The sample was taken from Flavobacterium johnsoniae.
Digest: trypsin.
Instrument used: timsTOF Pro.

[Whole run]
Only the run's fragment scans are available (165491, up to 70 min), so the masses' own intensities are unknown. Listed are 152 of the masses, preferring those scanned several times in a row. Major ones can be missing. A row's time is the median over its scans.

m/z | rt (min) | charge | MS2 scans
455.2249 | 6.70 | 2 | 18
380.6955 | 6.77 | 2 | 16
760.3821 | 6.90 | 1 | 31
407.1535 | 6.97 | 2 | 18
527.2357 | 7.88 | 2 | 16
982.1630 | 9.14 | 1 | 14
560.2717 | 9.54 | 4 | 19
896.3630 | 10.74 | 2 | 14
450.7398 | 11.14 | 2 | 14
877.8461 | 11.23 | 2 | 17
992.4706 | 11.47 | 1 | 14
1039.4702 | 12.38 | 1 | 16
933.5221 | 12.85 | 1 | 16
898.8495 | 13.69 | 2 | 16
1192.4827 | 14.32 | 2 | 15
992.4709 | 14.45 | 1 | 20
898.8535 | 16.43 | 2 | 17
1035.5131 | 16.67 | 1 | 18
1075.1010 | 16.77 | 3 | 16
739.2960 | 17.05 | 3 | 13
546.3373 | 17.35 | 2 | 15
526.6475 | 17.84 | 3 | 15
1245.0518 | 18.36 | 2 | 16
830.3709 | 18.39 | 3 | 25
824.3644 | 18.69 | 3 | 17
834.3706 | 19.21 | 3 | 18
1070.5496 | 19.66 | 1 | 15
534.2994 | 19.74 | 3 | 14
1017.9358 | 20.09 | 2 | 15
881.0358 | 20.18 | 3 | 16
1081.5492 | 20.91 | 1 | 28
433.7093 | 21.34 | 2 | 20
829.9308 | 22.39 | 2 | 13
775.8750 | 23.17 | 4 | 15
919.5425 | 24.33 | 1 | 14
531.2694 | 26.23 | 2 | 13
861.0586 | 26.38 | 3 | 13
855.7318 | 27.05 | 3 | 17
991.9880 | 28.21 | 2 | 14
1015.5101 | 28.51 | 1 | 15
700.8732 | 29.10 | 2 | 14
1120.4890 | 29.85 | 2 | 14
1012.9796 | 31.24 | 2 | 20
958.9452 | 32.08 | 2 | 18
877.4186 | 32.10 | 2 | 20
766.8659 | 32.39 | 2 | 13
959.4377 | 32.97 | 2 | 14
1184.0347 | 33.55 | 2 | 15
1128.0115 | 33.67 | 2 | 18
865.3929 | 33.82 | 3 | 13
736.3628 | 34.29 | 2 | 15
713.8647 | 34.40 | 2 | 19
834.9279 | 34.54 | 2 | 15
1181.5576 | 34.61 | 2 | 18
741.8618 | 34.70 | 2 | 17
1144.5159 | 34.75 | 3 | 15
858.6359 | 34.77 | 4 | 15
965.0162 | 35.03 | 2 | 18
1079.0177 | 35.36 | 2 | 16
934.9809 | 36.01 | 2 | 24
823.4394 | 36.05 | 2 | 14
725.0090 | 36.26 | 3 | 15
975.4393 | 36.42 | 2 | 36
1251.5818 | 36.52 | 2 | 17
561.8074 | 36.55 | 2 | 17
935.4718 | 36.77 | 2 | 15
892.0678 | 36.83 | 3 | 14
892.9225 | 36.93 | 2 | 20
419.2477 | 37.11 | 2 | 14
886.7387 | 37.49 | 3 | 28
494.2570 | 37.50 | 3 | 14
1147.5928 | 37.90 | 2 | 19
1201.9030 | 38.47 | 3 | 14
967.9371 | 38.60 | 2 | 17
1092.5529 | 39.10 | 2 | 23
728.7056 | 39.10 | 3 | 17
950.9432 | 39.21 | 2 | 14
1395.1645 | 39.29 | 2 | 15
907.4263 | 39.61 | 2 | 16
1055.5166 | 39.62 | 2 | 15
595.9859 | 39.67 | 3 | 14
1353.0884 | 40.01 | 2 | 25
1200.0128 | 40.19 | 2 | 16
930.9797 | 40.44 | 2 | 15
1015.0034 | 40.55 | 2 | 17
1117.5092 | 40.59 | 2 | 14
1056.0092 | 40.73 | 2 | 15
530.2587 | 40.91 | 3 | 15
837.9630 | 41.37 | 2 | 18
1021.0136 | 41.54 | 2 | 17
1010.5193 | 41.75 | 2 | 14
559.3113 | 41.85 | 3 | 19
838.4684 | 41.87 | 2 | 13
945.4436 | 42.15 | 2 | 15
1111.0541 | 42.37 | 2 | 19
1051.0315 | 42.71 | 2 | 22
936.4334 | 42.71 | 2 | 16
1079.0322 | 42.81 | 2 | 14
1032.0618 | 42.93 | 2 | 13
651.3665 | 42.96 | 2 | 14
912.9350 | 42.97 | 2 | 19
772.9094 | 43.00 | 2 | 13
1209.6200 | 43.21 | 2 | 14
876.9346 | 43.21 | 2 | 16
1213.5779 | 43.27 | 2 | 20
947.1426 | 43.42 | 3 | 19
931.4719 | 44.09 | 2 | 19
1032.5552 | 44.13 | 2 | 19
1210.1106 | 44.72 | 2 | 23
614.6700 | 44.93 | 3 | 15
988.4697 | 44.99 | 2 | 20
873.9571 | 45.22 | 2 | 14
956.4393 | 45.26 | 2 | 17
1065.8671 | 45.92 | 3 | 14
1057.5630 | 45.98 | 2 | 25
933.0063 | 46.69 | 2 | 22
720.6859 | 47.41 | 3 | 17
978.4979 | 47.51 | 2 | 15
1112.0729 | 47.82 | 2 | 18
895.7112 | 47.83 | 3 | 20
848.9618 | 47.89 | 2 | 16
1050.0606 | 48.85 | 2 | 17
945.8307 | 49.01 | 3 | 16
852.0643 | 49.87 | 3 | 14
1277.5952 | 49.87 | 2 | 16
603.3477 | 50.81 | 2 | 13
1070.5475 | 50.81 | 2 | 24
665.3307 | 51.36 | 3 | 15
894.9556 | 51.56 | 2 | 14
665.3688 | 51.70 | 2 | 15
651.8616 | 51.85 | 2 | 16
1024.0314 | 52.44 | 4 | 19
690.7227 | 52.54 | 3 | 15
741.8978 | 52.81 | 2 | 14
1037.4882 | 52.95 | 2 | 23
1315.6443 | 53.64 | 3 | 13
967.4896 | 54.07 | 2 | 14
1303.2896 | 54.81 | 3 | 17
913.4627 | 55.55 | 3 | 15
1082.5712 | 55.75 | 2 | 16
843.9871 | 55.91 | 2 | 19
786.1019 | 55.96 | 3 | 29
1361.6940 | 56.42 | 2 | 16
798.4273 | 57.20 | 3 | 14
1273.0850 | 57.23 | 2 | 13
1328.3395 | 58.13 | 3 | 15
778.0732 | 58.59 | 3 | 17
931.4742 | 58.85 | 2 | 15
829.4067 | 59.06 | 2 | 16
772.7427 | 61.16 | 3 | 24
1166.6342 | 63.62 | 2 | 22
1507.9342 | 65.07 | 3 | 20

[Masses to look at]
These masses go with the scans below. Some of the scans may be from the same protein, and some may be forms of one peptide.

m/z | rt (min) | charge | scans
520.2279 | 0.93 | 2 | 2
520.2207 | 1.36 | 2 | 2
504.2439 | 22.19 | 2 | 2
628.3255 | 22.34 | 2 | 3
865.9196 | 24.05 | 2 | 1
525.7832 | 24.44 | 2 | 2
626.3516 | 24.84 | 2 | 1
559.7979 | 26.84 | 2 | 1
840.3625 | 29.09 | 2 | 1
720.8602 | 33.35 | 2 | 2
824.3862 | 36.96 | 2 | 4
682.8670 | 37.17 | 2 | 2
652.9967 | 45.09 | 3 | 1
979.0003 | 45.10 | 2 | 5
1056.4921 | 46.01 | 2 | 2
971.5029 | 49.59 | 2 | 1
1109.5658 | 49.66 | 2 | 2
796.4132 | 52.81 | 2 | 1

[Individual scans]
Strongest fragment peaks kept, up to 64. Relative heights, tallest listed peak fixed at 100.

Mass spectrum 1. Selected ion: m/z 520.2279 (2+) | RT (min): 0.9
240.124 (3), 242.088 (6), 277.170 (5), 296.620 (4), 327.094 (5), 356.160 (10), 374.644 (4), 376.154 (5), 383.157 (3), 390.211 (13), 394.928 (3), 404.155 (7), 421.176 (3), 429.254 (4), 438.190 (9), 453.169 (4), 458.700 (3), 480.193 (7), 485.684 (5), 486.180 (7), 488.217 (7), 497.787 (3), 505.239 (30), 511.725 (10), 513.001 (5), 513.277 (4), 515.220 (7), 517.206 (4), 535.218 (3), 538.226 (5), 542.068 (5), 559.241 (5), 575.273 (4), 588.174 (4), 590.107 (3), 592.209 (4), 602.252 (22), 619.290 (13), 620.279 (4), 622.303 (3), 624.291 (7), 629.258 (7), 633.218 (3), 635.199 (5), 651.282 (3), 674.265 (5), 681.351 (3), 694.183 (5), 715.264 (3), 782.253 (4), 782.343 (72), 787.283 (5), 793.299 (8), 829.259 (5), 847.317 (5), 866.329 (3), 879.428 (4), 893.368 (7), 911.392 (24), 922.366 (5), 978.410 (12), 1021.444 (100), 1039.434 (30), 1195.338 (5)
Best match: QEYNDNTR
Assignment confidence: secure
Source protein: SusC-like TonB-dependent receptor (Fjoh_2008, A5FIC5)
Matched peaks: y6-NH3(2+) (383.157) | y3 (390.211) | b3-NH3 (404.155) | b3 (421.176) | y4-NH3 (488.217) | y4 (505.239) | b4-H2O (517.206) | b4 (535.218) | y5-NH3 (602.252) | y5 (619.290) | b5-NH3 (633.218) | y6 (782.343) | b7-H2O (847.317) | y7-H2O (893.368) | y7 (911.392)

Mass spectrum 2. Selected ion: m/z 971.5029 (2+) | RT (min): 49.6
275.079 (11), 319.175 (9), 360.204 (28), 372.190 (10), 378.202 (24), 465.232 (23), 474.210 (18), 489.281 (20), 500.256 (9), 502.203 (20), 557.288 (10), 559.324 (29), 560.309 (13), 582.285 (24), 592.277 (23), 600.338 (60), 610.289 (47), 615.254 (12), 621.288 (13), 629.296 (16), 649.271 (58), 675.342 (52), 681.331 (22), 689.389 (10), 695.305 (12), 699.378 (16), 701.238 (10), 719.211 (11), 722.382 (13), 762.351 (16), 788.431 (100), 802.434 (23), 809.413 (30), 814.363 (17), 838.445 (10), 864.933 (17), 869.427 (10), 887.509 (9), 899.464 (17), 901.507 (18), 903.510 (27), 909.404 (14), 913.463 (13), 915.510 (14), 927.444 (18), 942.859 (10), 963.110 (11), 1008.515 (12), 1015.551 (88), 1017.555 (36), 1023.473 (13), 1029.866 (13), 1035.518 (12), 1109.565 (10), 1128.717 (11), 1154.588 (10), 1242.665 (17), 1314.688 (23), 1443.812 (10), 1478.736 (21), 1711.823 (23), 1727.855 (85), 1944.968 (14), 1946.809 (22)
Best match: TIYSYADINILDASNLR
Assignment confidence: secure
Source protein: SusC-like TonB-dependent receptor (Fjoh_2008, A5FIC5)
Matched peaks: b3 (378.202) | b4 (465.232) | y4 (489.281) | y5 (560.309) | b5-H2O (610.289) | y6 (675.342) | b6-H2O (681.331) | y7 (788.431) | b7 (814.363) | y8 (901.507) | b8 (927.444) | y9 (1015.551) | b9-H2O (1023.473) | b10 (1154.588) | y12 (1314.688) | y15 (1727.855)

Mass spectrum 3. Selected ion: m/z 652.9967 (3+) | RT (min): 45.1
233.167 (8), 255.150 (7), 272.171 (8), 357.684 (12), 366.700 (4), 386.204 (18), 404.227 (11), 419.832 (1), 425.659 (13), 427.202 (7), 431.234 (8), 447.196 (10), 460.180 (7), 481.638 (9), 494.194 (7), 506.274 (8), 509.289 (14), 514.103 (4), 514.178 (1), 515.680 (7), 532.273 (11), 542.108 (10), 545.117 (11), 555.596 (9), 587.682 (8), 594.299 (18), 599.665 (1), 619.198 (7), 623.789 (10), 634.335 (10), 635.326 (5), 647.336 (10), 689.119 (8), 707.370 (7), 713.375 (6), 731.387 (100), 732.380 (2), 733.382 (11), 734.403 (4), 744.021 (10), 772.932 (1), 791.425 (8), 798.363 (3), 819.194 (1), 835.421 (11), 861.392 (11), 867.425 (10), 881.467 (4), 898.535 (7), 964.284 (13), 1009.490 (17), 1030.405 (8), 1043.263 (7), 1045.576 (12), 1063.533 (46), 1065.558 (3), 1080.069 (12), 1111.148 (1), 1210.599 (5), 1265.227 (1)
Best match: APVYYLQLDYPQAYPR
Assignment confidence: secure
Source protein: SusC-like TonB-dependent receptor (Fjoh_2008, A5FIC5)
Matched peaks: y2-NH3 (255.150) | y2 (272.171) | y6-NH3(2+) (357.684) | b4 (431.234) | y4 (506.274) | b5 (594.299) | y5 (634.335) | prec-NH3(3+) (647.336) | b6 (707.370) | y6 (731.387) | b7 (835.421) | y8 (1009.490) | b9 (1063.533)

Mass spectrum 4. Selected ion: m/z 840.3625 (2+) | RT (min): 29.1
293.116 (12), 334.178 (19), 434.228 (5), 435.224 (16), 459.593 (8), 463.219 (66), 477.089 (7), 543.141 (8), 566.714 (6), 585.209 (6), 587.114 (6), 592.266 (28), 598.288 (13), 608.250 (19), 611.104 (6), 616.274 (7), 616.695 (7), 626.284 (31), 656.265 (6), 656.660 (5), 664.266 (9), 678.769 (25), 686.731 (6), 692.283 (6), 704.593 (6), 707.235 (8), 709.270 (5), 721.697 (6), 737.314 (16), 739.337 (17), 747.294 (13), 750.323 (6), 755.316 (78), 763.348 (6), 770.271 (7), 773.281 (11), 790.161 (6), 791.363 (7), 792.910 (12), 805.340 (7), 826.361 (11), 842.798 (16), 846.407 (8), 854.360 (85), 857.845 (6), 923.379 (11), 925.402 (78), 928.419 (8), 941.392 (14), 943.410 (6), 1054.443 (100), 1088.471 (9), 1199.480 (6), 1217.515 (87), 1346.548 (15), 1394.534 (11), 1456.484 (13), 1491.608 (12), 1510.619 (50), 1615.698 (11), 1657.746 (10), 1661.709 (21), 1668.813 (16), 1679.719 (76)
Best match: AVYEYEADFNSESR
Assignment confidence: secure
Source protein: SusC-like TonB-dependent receptor (Fjoh_2008, A5FIC5)
Matched peaks: internal YE (293.116) | b3 (334.178) | a4 (435.224) | b4 (463.219) | y5 (592.266) | a5 (598.288) | b5 (626.284) | b6-H2O (737.314) | y6 (739.337) | b6 (755.316) | b7 (826.361) | y7 (854.360) | b8-H2O (923.379) | y8 (925.402) | b8 (941.392) | y9 (1054.443) | b9 (1088.471) | y10-H2O (1199.480) | y10 (1217.515) | y11 (1346.548) | y12-H2O (1491.608) | prec (1679.719)

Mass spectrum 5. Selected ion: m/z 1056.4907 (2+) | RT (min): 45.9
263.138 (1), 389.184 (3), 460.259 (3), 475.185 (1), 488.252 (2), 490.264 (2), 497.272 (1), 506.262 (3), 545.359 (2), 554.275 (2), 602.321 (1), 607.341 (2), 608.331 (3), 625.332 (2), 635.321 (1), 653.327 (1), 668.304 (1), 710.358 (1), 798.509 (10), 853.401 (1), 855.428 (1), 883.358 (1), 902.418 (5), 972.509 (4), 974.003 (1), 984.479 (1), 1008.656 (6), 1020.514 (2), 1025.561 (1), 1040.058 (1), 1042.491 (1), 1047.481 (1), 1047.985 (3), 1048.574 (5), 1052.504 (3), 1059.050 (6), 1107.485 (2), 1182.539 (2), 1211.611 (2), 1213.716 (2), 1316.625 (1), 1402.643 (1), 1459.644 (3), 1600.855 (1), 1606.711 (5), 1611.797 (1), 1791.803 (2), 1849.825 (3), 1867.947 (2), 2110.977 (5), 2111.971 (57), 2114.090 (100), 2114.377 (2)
Best match: VYGSVFGGYMSQNDFALEK
Assignment confidence: probable
Source protein: SusC-like TonB-dependent receptor (Fjoh_2008, A5FIC5)
Matched peaks: b2 (263.138) | b4-H2O (389.184) | b5-H2O (488.252) | b5 (506.262) | y5 (607.341) | a6 (625.332) | b6-H2O (635.321) | b6 (653.327) | b7 (710.358) | y15(2+) (853.401) | prec-H2O(2+) (1047.481) | prec-NH3(2+) (1047.985) | y10 (1182.539) | y12 (1402.643) | y13 (1459.644) | y14 (1606.711) | y17 (1849.825) | prec (2111.971)

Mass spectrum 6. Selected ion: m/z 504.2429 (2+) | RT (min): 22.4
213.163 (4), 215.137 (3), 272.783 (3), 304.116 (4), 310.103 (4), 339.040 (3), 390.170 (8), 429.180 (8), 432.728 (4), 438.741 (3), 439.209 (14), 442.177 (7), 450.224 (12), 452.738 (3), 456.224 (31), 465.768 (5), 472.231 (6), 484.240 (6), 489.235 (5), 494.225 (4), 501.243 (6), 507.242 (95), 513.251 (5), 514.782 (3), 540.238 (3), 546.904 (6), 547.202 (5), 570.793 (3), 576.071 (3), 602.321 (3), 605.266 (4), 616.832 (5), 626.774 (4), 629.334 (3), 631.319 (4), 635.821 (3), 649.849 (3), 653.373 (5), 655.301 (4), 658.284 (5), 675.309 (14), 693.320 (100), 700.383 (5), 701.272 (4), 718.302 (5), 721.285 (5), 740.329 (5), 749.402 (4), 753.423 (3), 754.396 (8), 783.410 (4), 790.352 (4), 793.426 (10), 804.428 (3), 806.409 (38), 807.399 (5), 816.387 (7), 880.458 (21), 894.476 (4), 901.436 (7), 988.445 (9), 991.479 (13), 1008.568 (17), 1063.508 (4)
Best match: SNLWGTDSK
Assignment confidence: secure
Source protein: SusC-like TonB-dependent receptor (Fjoh_2008, A5FIC5)
Matched peaks: internal TDS (304.116) | y4 (450.224) | y5-H2O (489.235) | b4 (501.243) | y5 (507.242) | y6-H2O (675.309) | y6 (693.320) | y7 (806.409)

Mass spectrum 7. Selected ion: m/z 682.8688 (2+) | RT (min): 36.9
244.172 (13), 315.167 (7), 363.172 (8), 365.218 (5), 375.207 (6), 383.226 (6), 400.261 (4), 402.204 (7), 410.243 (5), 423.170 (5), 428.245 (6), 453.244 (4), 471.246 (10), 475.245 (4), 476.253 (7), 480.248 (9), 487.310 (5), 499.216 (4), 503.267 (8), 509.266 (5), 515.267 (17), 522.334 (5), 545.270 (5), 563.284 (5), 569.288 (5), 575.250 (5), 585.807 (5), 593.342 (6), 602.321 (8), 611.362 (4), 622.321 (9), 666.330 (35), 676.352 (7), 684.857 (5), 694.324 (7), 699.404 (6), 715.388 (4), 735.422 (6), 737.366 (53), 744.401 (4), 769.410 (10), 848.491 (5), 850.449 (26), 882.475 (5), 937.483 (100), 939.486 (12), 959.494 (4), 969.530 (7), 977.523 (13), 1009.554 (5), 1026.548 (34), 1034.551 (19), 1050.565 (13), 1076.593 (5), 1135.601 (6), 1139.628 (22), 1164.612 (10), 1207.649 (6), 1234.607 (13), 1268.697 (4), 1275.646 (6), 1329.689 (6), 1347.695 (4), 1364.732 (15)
Best match: LSNISLAYQMPK
Assignment confidence: secure
Source protein: SusC-like TonB-dependent receptor (Fjoh_2008, A5FIC5)
Matched peaks: b3 (315.167) | y3 (375.207) | b4-H2O (410.243) | internal YQM (423.170) | internal LAYQ (476.253) | y4 (503.267) | y5 (666.330) | b7 (699.404) | y6 (737.366) | y7 (850.449) | y8 (937.483) | y9 (1050.565) | y10 (1164.612) | y11-NH3 (1234.607) | prec (1364.732)
Probably mixed in: ASATGELIFDNVK (2+), giving y5 (622.321) | y7 (848.491) | y9 (1034.551) | y10 (1135.601)

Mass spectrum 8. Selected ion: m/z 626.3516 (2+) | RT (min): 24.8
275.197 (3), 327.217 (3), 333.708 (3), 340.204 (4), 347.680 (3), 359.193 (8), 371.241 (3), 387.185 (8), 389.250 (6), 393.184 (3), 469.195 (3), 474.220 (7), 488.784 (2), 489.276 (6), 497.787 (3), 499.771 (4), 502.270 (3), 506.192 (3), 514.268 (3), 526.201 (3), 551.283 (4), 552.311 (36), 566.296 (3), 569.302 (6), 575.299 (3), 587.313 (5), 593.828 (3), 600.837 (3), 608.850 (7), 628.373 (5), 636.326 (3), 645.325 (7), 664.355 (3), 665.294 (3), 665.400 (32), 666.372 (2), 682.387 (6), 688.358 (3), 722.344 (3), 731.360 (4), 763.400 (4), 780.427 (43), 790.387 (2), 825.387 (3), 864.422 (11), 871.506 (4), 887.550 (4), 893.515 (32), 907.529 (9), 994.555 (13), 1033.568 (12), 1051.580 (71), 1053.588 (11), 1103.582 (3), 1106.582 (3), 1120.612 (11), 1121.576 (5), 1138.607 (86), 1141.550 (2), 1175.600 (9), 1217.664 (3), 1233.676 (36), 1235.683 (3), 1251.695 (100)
Best match: LSGTLDLYNKK
Assignment confidence: secure
Source protein: SusC-like TonB-dependent receptor (Fjoh_2008, A5FIC5)
Matched peaks: b4 (359.193) | y3-H2O (371.241) | internal GTLD (387.185) | y3 (389.250) | y8-H2O(2+) (488.784) | y8-NH3(2+) (489.276) | y8(2+) (497.787) | y4 (552.311) | b6-H2O (569.302) | b6 (587.313) | y5 (665.400) | b7-H2O (682.387) | y6-NH3 (763.400) | y6 (780.427) | y7 (893.515) | y8 (994.555) | y9-H2O (1033.568) | y9 (1051.580) | y10-H2O (1120.612) | y10-NH3 (1121.576) | y10 (1138.607) | prec (1251.695)

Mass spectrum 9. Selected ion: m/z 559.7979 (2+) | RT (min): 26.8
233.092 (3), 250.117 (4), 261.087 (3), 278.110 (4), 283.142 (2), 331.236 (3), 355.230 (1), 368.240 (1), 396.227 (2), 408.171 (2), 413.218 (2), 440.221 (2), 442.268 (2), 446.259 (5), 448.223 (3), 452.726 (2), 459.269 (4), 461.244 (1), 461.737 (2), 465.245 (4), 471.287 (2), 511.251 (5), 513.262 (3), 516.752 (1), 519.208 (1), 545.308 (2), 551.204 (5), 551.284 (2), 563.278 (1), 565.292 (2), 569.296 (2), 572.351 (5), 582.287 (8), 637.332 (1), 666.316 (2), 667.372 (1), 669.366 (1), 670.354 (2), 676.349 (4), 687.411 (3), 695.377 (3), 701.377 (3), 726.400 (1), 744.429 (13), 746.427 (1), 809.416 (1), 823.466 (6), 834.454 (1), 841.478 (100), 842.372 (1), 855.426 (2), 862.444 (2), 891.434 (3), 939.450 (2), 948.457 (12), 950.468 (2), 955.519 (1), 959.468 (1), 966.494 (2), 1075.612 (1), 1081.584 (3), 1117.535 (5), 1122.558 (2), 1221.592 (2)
Best match: YNPGQIDAIK
Assignment confidence: uncertain
Other candidates: YNPGQLDAIK - uncertain
Mass alone cannot separate the I and L versions.
Source protein: SusC-like TonB-dependent receptor (Fjoh_2008, A5FIC5)
Matched peaks for the first candidate: a2 (250.117) | b2-NH3 (261.087) | b2 (278.110) | internal PGQ (283.142) | y3 (331.236) | internal PGQI (396.227) | y4 (446.259) | internal PGQID (511.251) | prec-NH3(2+) (551.284) | internal PGQIDA (582.287) | y6 (687.411) | y7-H2O (726.400) | y7 (744.429) | y8-H2O (823.466) | y8 (841.478) | b8-NH3 (842.372) | y9 (955.519)

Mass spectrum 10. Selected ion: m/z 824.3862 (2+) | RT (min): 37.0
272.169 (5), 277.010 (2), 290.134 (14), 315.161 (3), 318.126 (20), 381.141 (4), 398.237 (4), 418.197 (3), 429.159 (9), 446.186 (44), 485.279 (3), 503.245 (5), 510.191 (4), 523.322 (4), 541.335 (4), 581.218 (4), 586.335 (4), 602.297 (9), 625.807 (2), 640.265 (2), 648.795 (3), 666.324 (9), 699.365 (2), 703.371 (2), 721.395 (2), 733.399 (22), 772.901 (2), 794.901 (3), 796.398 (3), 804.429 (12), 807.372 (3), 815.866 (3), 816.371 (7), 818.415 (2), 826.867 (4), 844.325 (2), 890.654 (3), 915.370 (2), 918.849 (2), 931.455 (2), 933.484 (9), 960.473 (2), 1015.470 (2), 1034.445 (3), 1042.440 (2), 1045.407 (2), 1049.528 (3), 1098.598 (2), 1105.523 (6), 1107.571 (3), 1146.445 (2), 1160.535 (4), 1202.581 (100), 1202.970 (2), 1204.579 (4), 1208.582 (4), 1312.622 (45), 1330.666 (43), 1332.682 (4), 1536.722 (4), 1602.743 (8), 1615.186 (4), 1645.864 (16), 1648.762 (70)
Best match: WMQPGDEAFTNVPR
Assignment confidence: secure
Source protein: SusC-like TonB-dependent receptor (Fjoh_2008, A5FIC5)
Matched peaks: y2 (272.169) | a2 (290.134) | b2 (318.126) | a3 (418.197) | b3-NH3 (429.159) | b3 (446.186) | y4 (485.279) | y5 (586.335) | y6 (733.399) | y7 (804.429) | prec-NH3(2+) (815.866) | b7 (844.325) | b8 (915.370) | y8 (933.484) | b9-NH3 (1045.407) | y10 (1105.523) | b10-NH3 (1146.445) | y11 (1202.581) | y12-H2O (1312.622)

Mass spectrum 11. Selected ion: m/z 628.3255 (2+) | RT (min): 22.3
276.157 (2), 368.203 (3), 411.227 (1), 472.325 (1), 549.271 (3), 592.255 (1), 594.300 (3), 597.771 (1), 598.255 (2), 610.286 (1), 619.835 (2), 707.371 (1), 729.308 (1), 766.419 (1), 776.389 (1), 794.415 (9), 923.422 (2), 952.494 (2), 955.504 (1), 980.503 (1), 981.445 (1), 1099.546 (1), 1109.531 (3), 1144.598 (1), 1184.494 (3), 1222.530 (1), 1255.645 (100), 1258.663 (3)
Best match: RPNPELSWEK
Assignment confidence: secure
Source protein: SusC-like TonB-dependent receptor (Fjoh_2008, A5FIC5)
Matched peaks: y2 (276.157) | b3 (368.203) | y4 (549.271) | b5 (594.300) | b6 (707.371) | a7 (766.419) | b7 (794.415) | b8 (980.503) | y9 (1099.546) | b9 (1109.531) | prec (1255.645)

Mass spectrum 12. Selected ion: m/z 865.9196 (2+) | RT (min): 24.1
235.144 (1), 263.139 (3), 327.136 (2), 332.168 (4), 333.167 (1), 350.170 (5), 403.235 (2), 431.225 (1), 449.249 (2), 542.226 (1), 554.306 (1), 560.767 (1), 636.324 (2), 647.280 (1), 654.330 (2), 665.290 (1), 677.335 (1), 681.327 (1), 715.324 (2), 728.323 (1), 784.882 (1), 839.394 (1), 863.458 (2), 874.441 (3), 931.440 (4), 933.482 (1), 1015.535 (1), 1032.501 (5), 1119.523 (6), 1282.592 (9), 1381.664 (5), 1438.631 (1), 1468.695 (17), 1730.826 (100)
Best match: YVSVYSTGGYTYDKK
Assignment confidence: secure
Source protein: SusC-like TonB-dependent receptor (Fjoh_2008, A5FIC5)
Matched peaks: a2 (235.144) | b2 (263.139) | b3 (350.170) | b4-H2O (431.225) | b6-H2O (681.327) | b8-H2O (839.394) | y7 (874.441) | y8 (931.440) | y9 (1032.501) | y10 (1119.523) | y11 (1282.592) | y12 (1381.664) | b13-H2O (1438.631) | y13 (1468.695) | prec (1730.826)

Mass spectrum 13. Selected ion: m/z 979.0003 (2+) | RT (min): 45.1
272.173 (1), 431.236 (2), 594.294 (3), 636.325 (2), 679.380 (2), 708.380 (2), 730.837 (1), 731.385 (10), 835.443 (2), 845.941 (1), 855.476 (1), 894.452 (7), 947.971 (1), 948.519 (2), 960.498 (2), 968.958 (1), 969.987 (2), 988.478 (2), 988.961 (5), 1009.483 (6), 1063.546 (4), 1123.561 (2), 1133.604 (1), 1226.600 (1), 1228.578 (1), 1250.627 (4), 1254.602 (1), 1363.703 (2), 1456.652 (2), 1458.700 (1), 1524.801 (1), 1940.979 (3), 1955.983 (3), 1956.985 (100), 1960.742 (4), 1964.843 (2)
The same neutral mass as scan 3, in a different charge state and at about the same time. Recurring here: scan 3's b4, b5, b9, y2, y6 and y8.
Best match: APVYYLQLDYPQAYPR
Assignment confidence: secure
Source protein: SusC-like TonB-dependent receptor (Fjoh_2008, A5FIC5)
Matched peaks: y2 (272.173) | b4 (431.236) | b5 (594.294) | y6 (731.385) | b7 (835.443) | y7 (894.452) | b8 (948.519) | prec-H2O(2+) (969.987) | y8 (1009.483) | b9 (1063.546) | b10 (1226.600) | y10 (1250.627) | y11 (1363.703) | prec (1956.985)

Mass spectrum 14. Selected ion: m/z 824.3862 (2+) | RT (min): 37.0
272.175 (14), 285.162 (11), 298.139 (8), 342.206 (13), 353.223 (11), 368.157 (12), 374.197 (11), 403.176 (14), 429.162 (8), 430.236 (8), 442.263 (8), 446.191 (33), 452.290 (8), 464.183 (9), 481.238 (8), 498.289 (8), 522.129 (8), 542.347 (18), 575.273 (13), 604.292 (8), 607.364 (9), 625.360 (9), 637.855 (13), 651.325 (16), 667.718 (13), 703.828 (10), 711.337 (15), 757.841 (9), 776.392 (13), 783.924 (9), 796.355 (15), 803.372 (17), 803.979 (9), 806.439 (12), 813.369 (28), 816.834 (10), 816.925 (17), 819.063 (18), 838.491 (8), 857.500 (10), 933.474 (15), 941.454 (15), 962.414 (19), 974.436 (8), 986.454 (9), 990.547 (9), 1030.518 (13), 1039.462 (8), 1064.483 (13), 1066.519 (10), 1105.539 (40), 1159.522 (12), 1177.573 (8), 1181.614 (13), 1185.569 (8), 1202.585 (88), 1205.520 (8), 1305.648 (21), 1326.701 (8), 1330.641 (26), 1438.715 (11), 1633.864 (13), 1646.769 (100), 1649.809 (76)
Same precursor as scan 10 and at about the same time. Recurring here: scan 10's b3, y2, y8, y10 and y11.
Best match: WMQPGDEAFTNVPR
Assignment confidence: probable
Source protein: SusC-like TonB-dependent receptor (Fjoh_2008, A5FIC5)
Matched peaks: y2 (272.175) | b3-NH3 (429.162) | b3 (446.191) | y8 (933.474) | y9-H2O (1030.518) | y10 (1105.539) | y11-NH3 (1185.569) | y11 (1202.585) | y12 (1330.641)

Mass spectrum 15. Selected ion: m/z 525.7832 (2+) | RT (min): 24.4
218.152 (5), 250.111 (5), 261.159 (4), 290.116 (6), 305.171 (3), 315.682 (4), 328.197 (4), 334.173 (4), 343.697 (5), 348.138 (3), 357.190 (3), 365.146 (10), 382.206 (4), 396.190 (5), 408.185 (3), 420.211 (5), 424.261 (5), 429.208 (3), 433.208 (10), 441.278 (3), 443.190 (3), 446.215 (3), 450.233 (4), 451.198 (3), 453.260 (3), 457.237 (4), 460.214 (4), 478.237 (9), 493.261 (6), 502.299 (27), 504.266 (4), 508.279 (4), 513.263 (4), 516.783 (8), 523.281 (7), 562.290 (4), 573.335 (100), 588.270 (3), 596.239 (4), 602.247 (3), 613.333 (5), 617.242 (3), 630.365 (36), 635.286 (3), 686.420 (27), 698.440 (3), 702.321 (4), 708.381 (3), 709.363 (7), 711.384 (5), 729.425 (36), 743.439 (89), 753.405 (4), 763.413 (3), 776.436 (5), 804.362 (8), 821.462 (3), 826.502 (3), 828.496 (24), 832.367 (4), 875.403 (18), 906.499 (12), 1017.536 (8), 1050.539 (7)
Best match: GSYGIAGNIAK
Assignment confidence: secure
Source protein: SusC-like TonB-dependent receptor (Fjoh_2008, A5FIC5)
Matched peaks: y2 (218.152) | b3-H2O (290.116) | b4 (365.146) | a5 (450.233) | b5-H2O (460.214) | b5 (478.237) | y5 (502.299) | prec-H2O(2+) (516.783) | y6 (573.335) | b7-H2O (588.270) | y7 (686.420) | b8-H2O (702.321) | y8 (743.439) | y9 (906.499)

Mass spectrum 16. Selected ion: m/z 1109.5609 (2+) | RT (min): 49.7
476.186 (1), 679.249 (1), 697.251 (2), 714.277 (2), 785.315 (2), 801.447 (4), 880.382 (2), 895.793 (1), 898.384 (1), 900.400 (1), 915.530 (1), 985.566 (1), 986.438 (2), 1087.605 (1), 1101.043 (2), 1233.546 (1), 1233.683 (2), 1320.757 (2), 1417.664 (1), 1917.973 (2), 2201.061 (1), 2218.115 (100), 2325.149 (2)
Best match: YGYDSQALSFTAINQADLLK
Assignment confidence: probable
Source protein: SusC-like TonB-dependent receptor (Fjoh_2008, A5FIC5)
Matched peaks: b6-NH3 (697.251) | b6 (714.277) | b7 (785.315) | y7 (801.447) | b8-H2O (880.382) | b8 (898.384) | y9 (985.566) | prec-NH3(2+) (1101.043) | b11 (1233.546) | y11 (1233.683) | b13 (1417.664) | prec (2218.115)

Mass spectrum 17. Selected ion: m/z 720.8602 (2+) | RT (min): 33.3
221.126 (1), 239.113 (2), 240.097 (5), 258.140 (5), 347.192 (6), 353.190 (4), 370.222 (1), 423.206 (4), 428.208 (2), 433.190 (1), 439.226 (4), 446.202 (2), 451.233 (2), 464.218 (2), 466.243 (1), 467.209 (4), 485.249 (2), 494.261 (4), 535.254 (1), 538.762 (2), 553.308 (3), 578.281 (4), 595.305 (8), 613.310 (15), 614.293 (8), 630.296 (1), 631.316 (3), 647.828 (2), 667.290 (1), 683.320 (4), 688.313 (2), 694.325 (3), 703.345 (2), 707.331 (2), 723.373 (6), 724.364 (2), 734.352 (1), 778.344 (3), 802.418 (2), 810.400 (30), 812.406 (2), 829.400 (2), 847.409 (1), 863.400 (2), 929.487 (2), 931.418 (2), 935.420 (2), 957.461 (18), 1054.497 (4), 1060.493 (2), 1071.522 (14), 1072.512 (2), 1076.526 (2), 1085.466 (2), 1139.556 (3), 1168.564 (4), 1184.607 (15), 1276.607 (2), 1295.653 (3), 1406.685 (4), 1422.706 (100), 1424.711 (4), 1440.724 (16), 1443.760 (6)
Best match: QQLNFSQTFAEK
Assignment confidence: secure
Source protein: SusC-like TonB-dependent receptor (Fjoh_2008, A5FIC5)
Matched peaks: b2-H2O (239.113) | b2-NH3 (240.097) | y2-H2O (258.140) | y3 (347.192) | b4-H2O (466.243) | y4 (494.261) | y5-NH3 (578.281) | y5 (595.305) | b5-H2O (613.310) | b5-NH3 (614.293) | b5 (631.316) | y11-H2O(2+) (647.828) | y6 (723.373) | y7 (810.400) | b7-NH3 (829.400) | y8 (957.461) | y9-NH3 (1054.497) | y9 (1071.522) | b9-H2O (1076.526) | y10 (1184.607) | b11-H2O (1276.607)

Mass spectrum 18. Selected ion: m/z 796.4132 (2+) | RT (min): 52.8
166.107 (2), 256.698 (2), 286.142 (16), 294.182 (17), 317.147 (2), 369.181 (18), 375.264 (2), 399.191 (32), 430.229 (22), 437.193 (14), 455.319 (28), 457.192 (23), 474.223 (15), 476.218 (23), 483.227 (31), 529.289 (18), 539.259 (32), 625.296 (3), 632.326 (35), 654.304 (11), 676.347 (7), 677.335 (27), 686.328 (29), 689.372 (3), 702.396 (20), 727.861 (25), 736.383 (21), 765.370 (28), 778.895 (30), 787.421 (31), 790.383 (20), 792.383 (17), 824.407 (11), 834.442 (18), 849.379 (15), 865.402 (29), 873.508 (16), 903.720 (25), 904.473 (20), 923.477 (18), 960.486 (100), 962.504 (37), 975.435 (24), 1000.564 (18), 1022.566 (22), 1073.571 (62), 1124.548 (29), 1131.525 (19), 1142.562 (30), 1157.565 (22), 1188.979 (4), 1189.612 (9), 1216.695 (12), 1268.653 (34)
Best match: TTTTNIGLDFSFFK
Assignment confidence: probable
Source protein: SusC-like TonB-dependent receptor (Fjoh_2008, A5FIC5)
Matched peaks: b3-H2O (286.142) | y2 (294.182) | internal TTN (317.147) | internal TTNI (430.229) | b6 (632.326) | y6 (790.383) | y8 (960.486) | y9 (1073.571)

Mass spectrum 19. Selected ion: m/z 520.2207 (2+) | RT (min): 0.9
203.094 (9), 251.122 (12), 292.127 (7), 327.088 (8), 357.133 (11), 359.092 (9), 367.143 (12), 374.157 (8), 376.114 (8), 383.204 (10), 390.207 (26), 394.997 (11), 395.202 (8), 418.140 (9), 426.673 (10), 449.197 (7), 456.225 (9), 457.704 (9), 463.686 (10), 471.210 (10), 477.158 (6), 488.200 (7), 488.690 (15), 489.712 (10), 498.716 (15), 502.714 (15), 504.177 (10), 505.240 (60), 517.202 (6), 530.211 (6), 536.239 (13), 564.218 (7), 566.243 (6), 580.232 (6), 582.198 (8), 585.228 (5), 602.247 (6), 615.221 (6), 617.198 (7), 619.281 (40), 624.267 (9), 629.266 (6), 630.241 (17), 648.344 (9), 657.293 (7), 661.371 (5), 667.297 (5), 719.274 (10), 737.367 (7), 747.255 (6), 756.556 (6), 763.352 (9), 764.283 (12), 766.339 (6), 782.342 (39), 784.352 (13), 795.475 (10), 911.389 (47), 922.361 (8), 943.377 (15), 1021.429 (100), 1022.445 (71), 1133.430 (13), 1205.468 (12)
Same precursor as scan 1 and at about the same time. Shared peaks include scan 1's y3, y4, y5, y6 and y7.
Best match: QEYNDNTR
Assignment confidence: probable
Source protein: SusC-like TonB-dependent receptor (Fjoh_2008, A5FIC5)
Matched peaks: y3 (390.207) | y4 (505.240) | b4-H2O (517.202) | y5-NH3 (602.247) | y5 (619.281) | b6-NH3 (747.255) | b6 (764.283) | y6 (782.342) | y7 (911.389)

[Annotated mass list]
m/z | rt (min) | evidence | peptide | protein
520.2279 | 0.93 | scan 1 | QEYNDNTR | SusC-like TonB-dependent receptor (A5FIC5)
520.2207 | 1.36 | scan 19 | QEYNDNTR | SusC-like TonB-dependent receptor (A5FIC5)
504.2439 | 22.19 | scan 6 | SNLWGTDSK | SusC-like TonB-dependent receptor (A5FIC5)
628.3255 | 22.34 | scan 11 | RPNPELSWEK | SusC-like TonB-dependent receptor (A5FIC5)
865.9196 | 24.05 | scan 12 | YVSVYSTGGYTYDKK | SusC-like TonB-dependent receptor (A5FIC5)
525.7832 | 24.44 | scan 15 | GSYGIAGNIAK | SusC-like TonB-dependent receptor (A5FIC5)
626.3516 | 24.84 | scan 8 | LSGTLDLYNKK | SusC-like TonB-dependent receptor (A5FIC5)
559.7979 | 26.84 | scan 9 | YNPGQIDAIK (I or L uncertain) | SusC-like TonB-dependent receptor (A5FIC5)
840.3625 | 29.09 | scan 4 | AVYEYEADFNSESR | SusC-like TonB-dependent receptor (A5FIC5)
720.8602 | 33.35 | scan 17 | QQLNFSQTFAEK | SusC-like TonB-dependent receptor (A5FIC5)
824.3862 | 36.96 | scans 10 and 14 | WMQPGDEAFTNVPR | SusC-like TonB-dependent receptor (A5FIC5)
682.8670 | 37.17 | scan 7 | LSNISLAYQMPK | SusC-like TonB-dependent receptor (A5FIC5)
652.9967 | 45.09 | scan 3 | APVYYLQLDYPQAYPR | SusC-like TonB-dependent receptor (A5FIC5)
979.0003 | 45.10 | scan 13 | APVYYLQLDYPQAYPR | SusC-like TonB-dependent receptor (A5FIC5)
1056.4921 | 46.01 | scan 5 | VYGSVFGGYMSQNDFALEK | SusC-like TonB-dependent receptor (A5FIC5)
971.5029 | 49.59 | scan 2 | TIYSYADINILDASNLR | SusC-like TonB-dependent receptor (A5FIC5)
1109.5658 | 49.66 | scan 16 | YGYDSQALSFTAINQADLLK | SusC-like TonB-dependent receptor (A5FIC5)
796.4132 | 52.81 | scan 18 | TTTTNIGLDFSFFK | SusC-like TonB-dependent receptor (A5FIC5)

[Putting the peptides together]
- Scans 1, 2, 3, 4, 5, 6, 7, 8, 9, 10, 11, 12, 13, 14, 15, 16, 17, 18 and 19: 16 peptides of SusC-like TonB-dependent receptor (Fjoh_2008, A5FIC5). These scans cover residues 678-689, 705-751, 757-771, 783-791, 824-834, 860-883, 886-896, 965-980, 1014-1023 and 1093-1149 of its 1198 residues.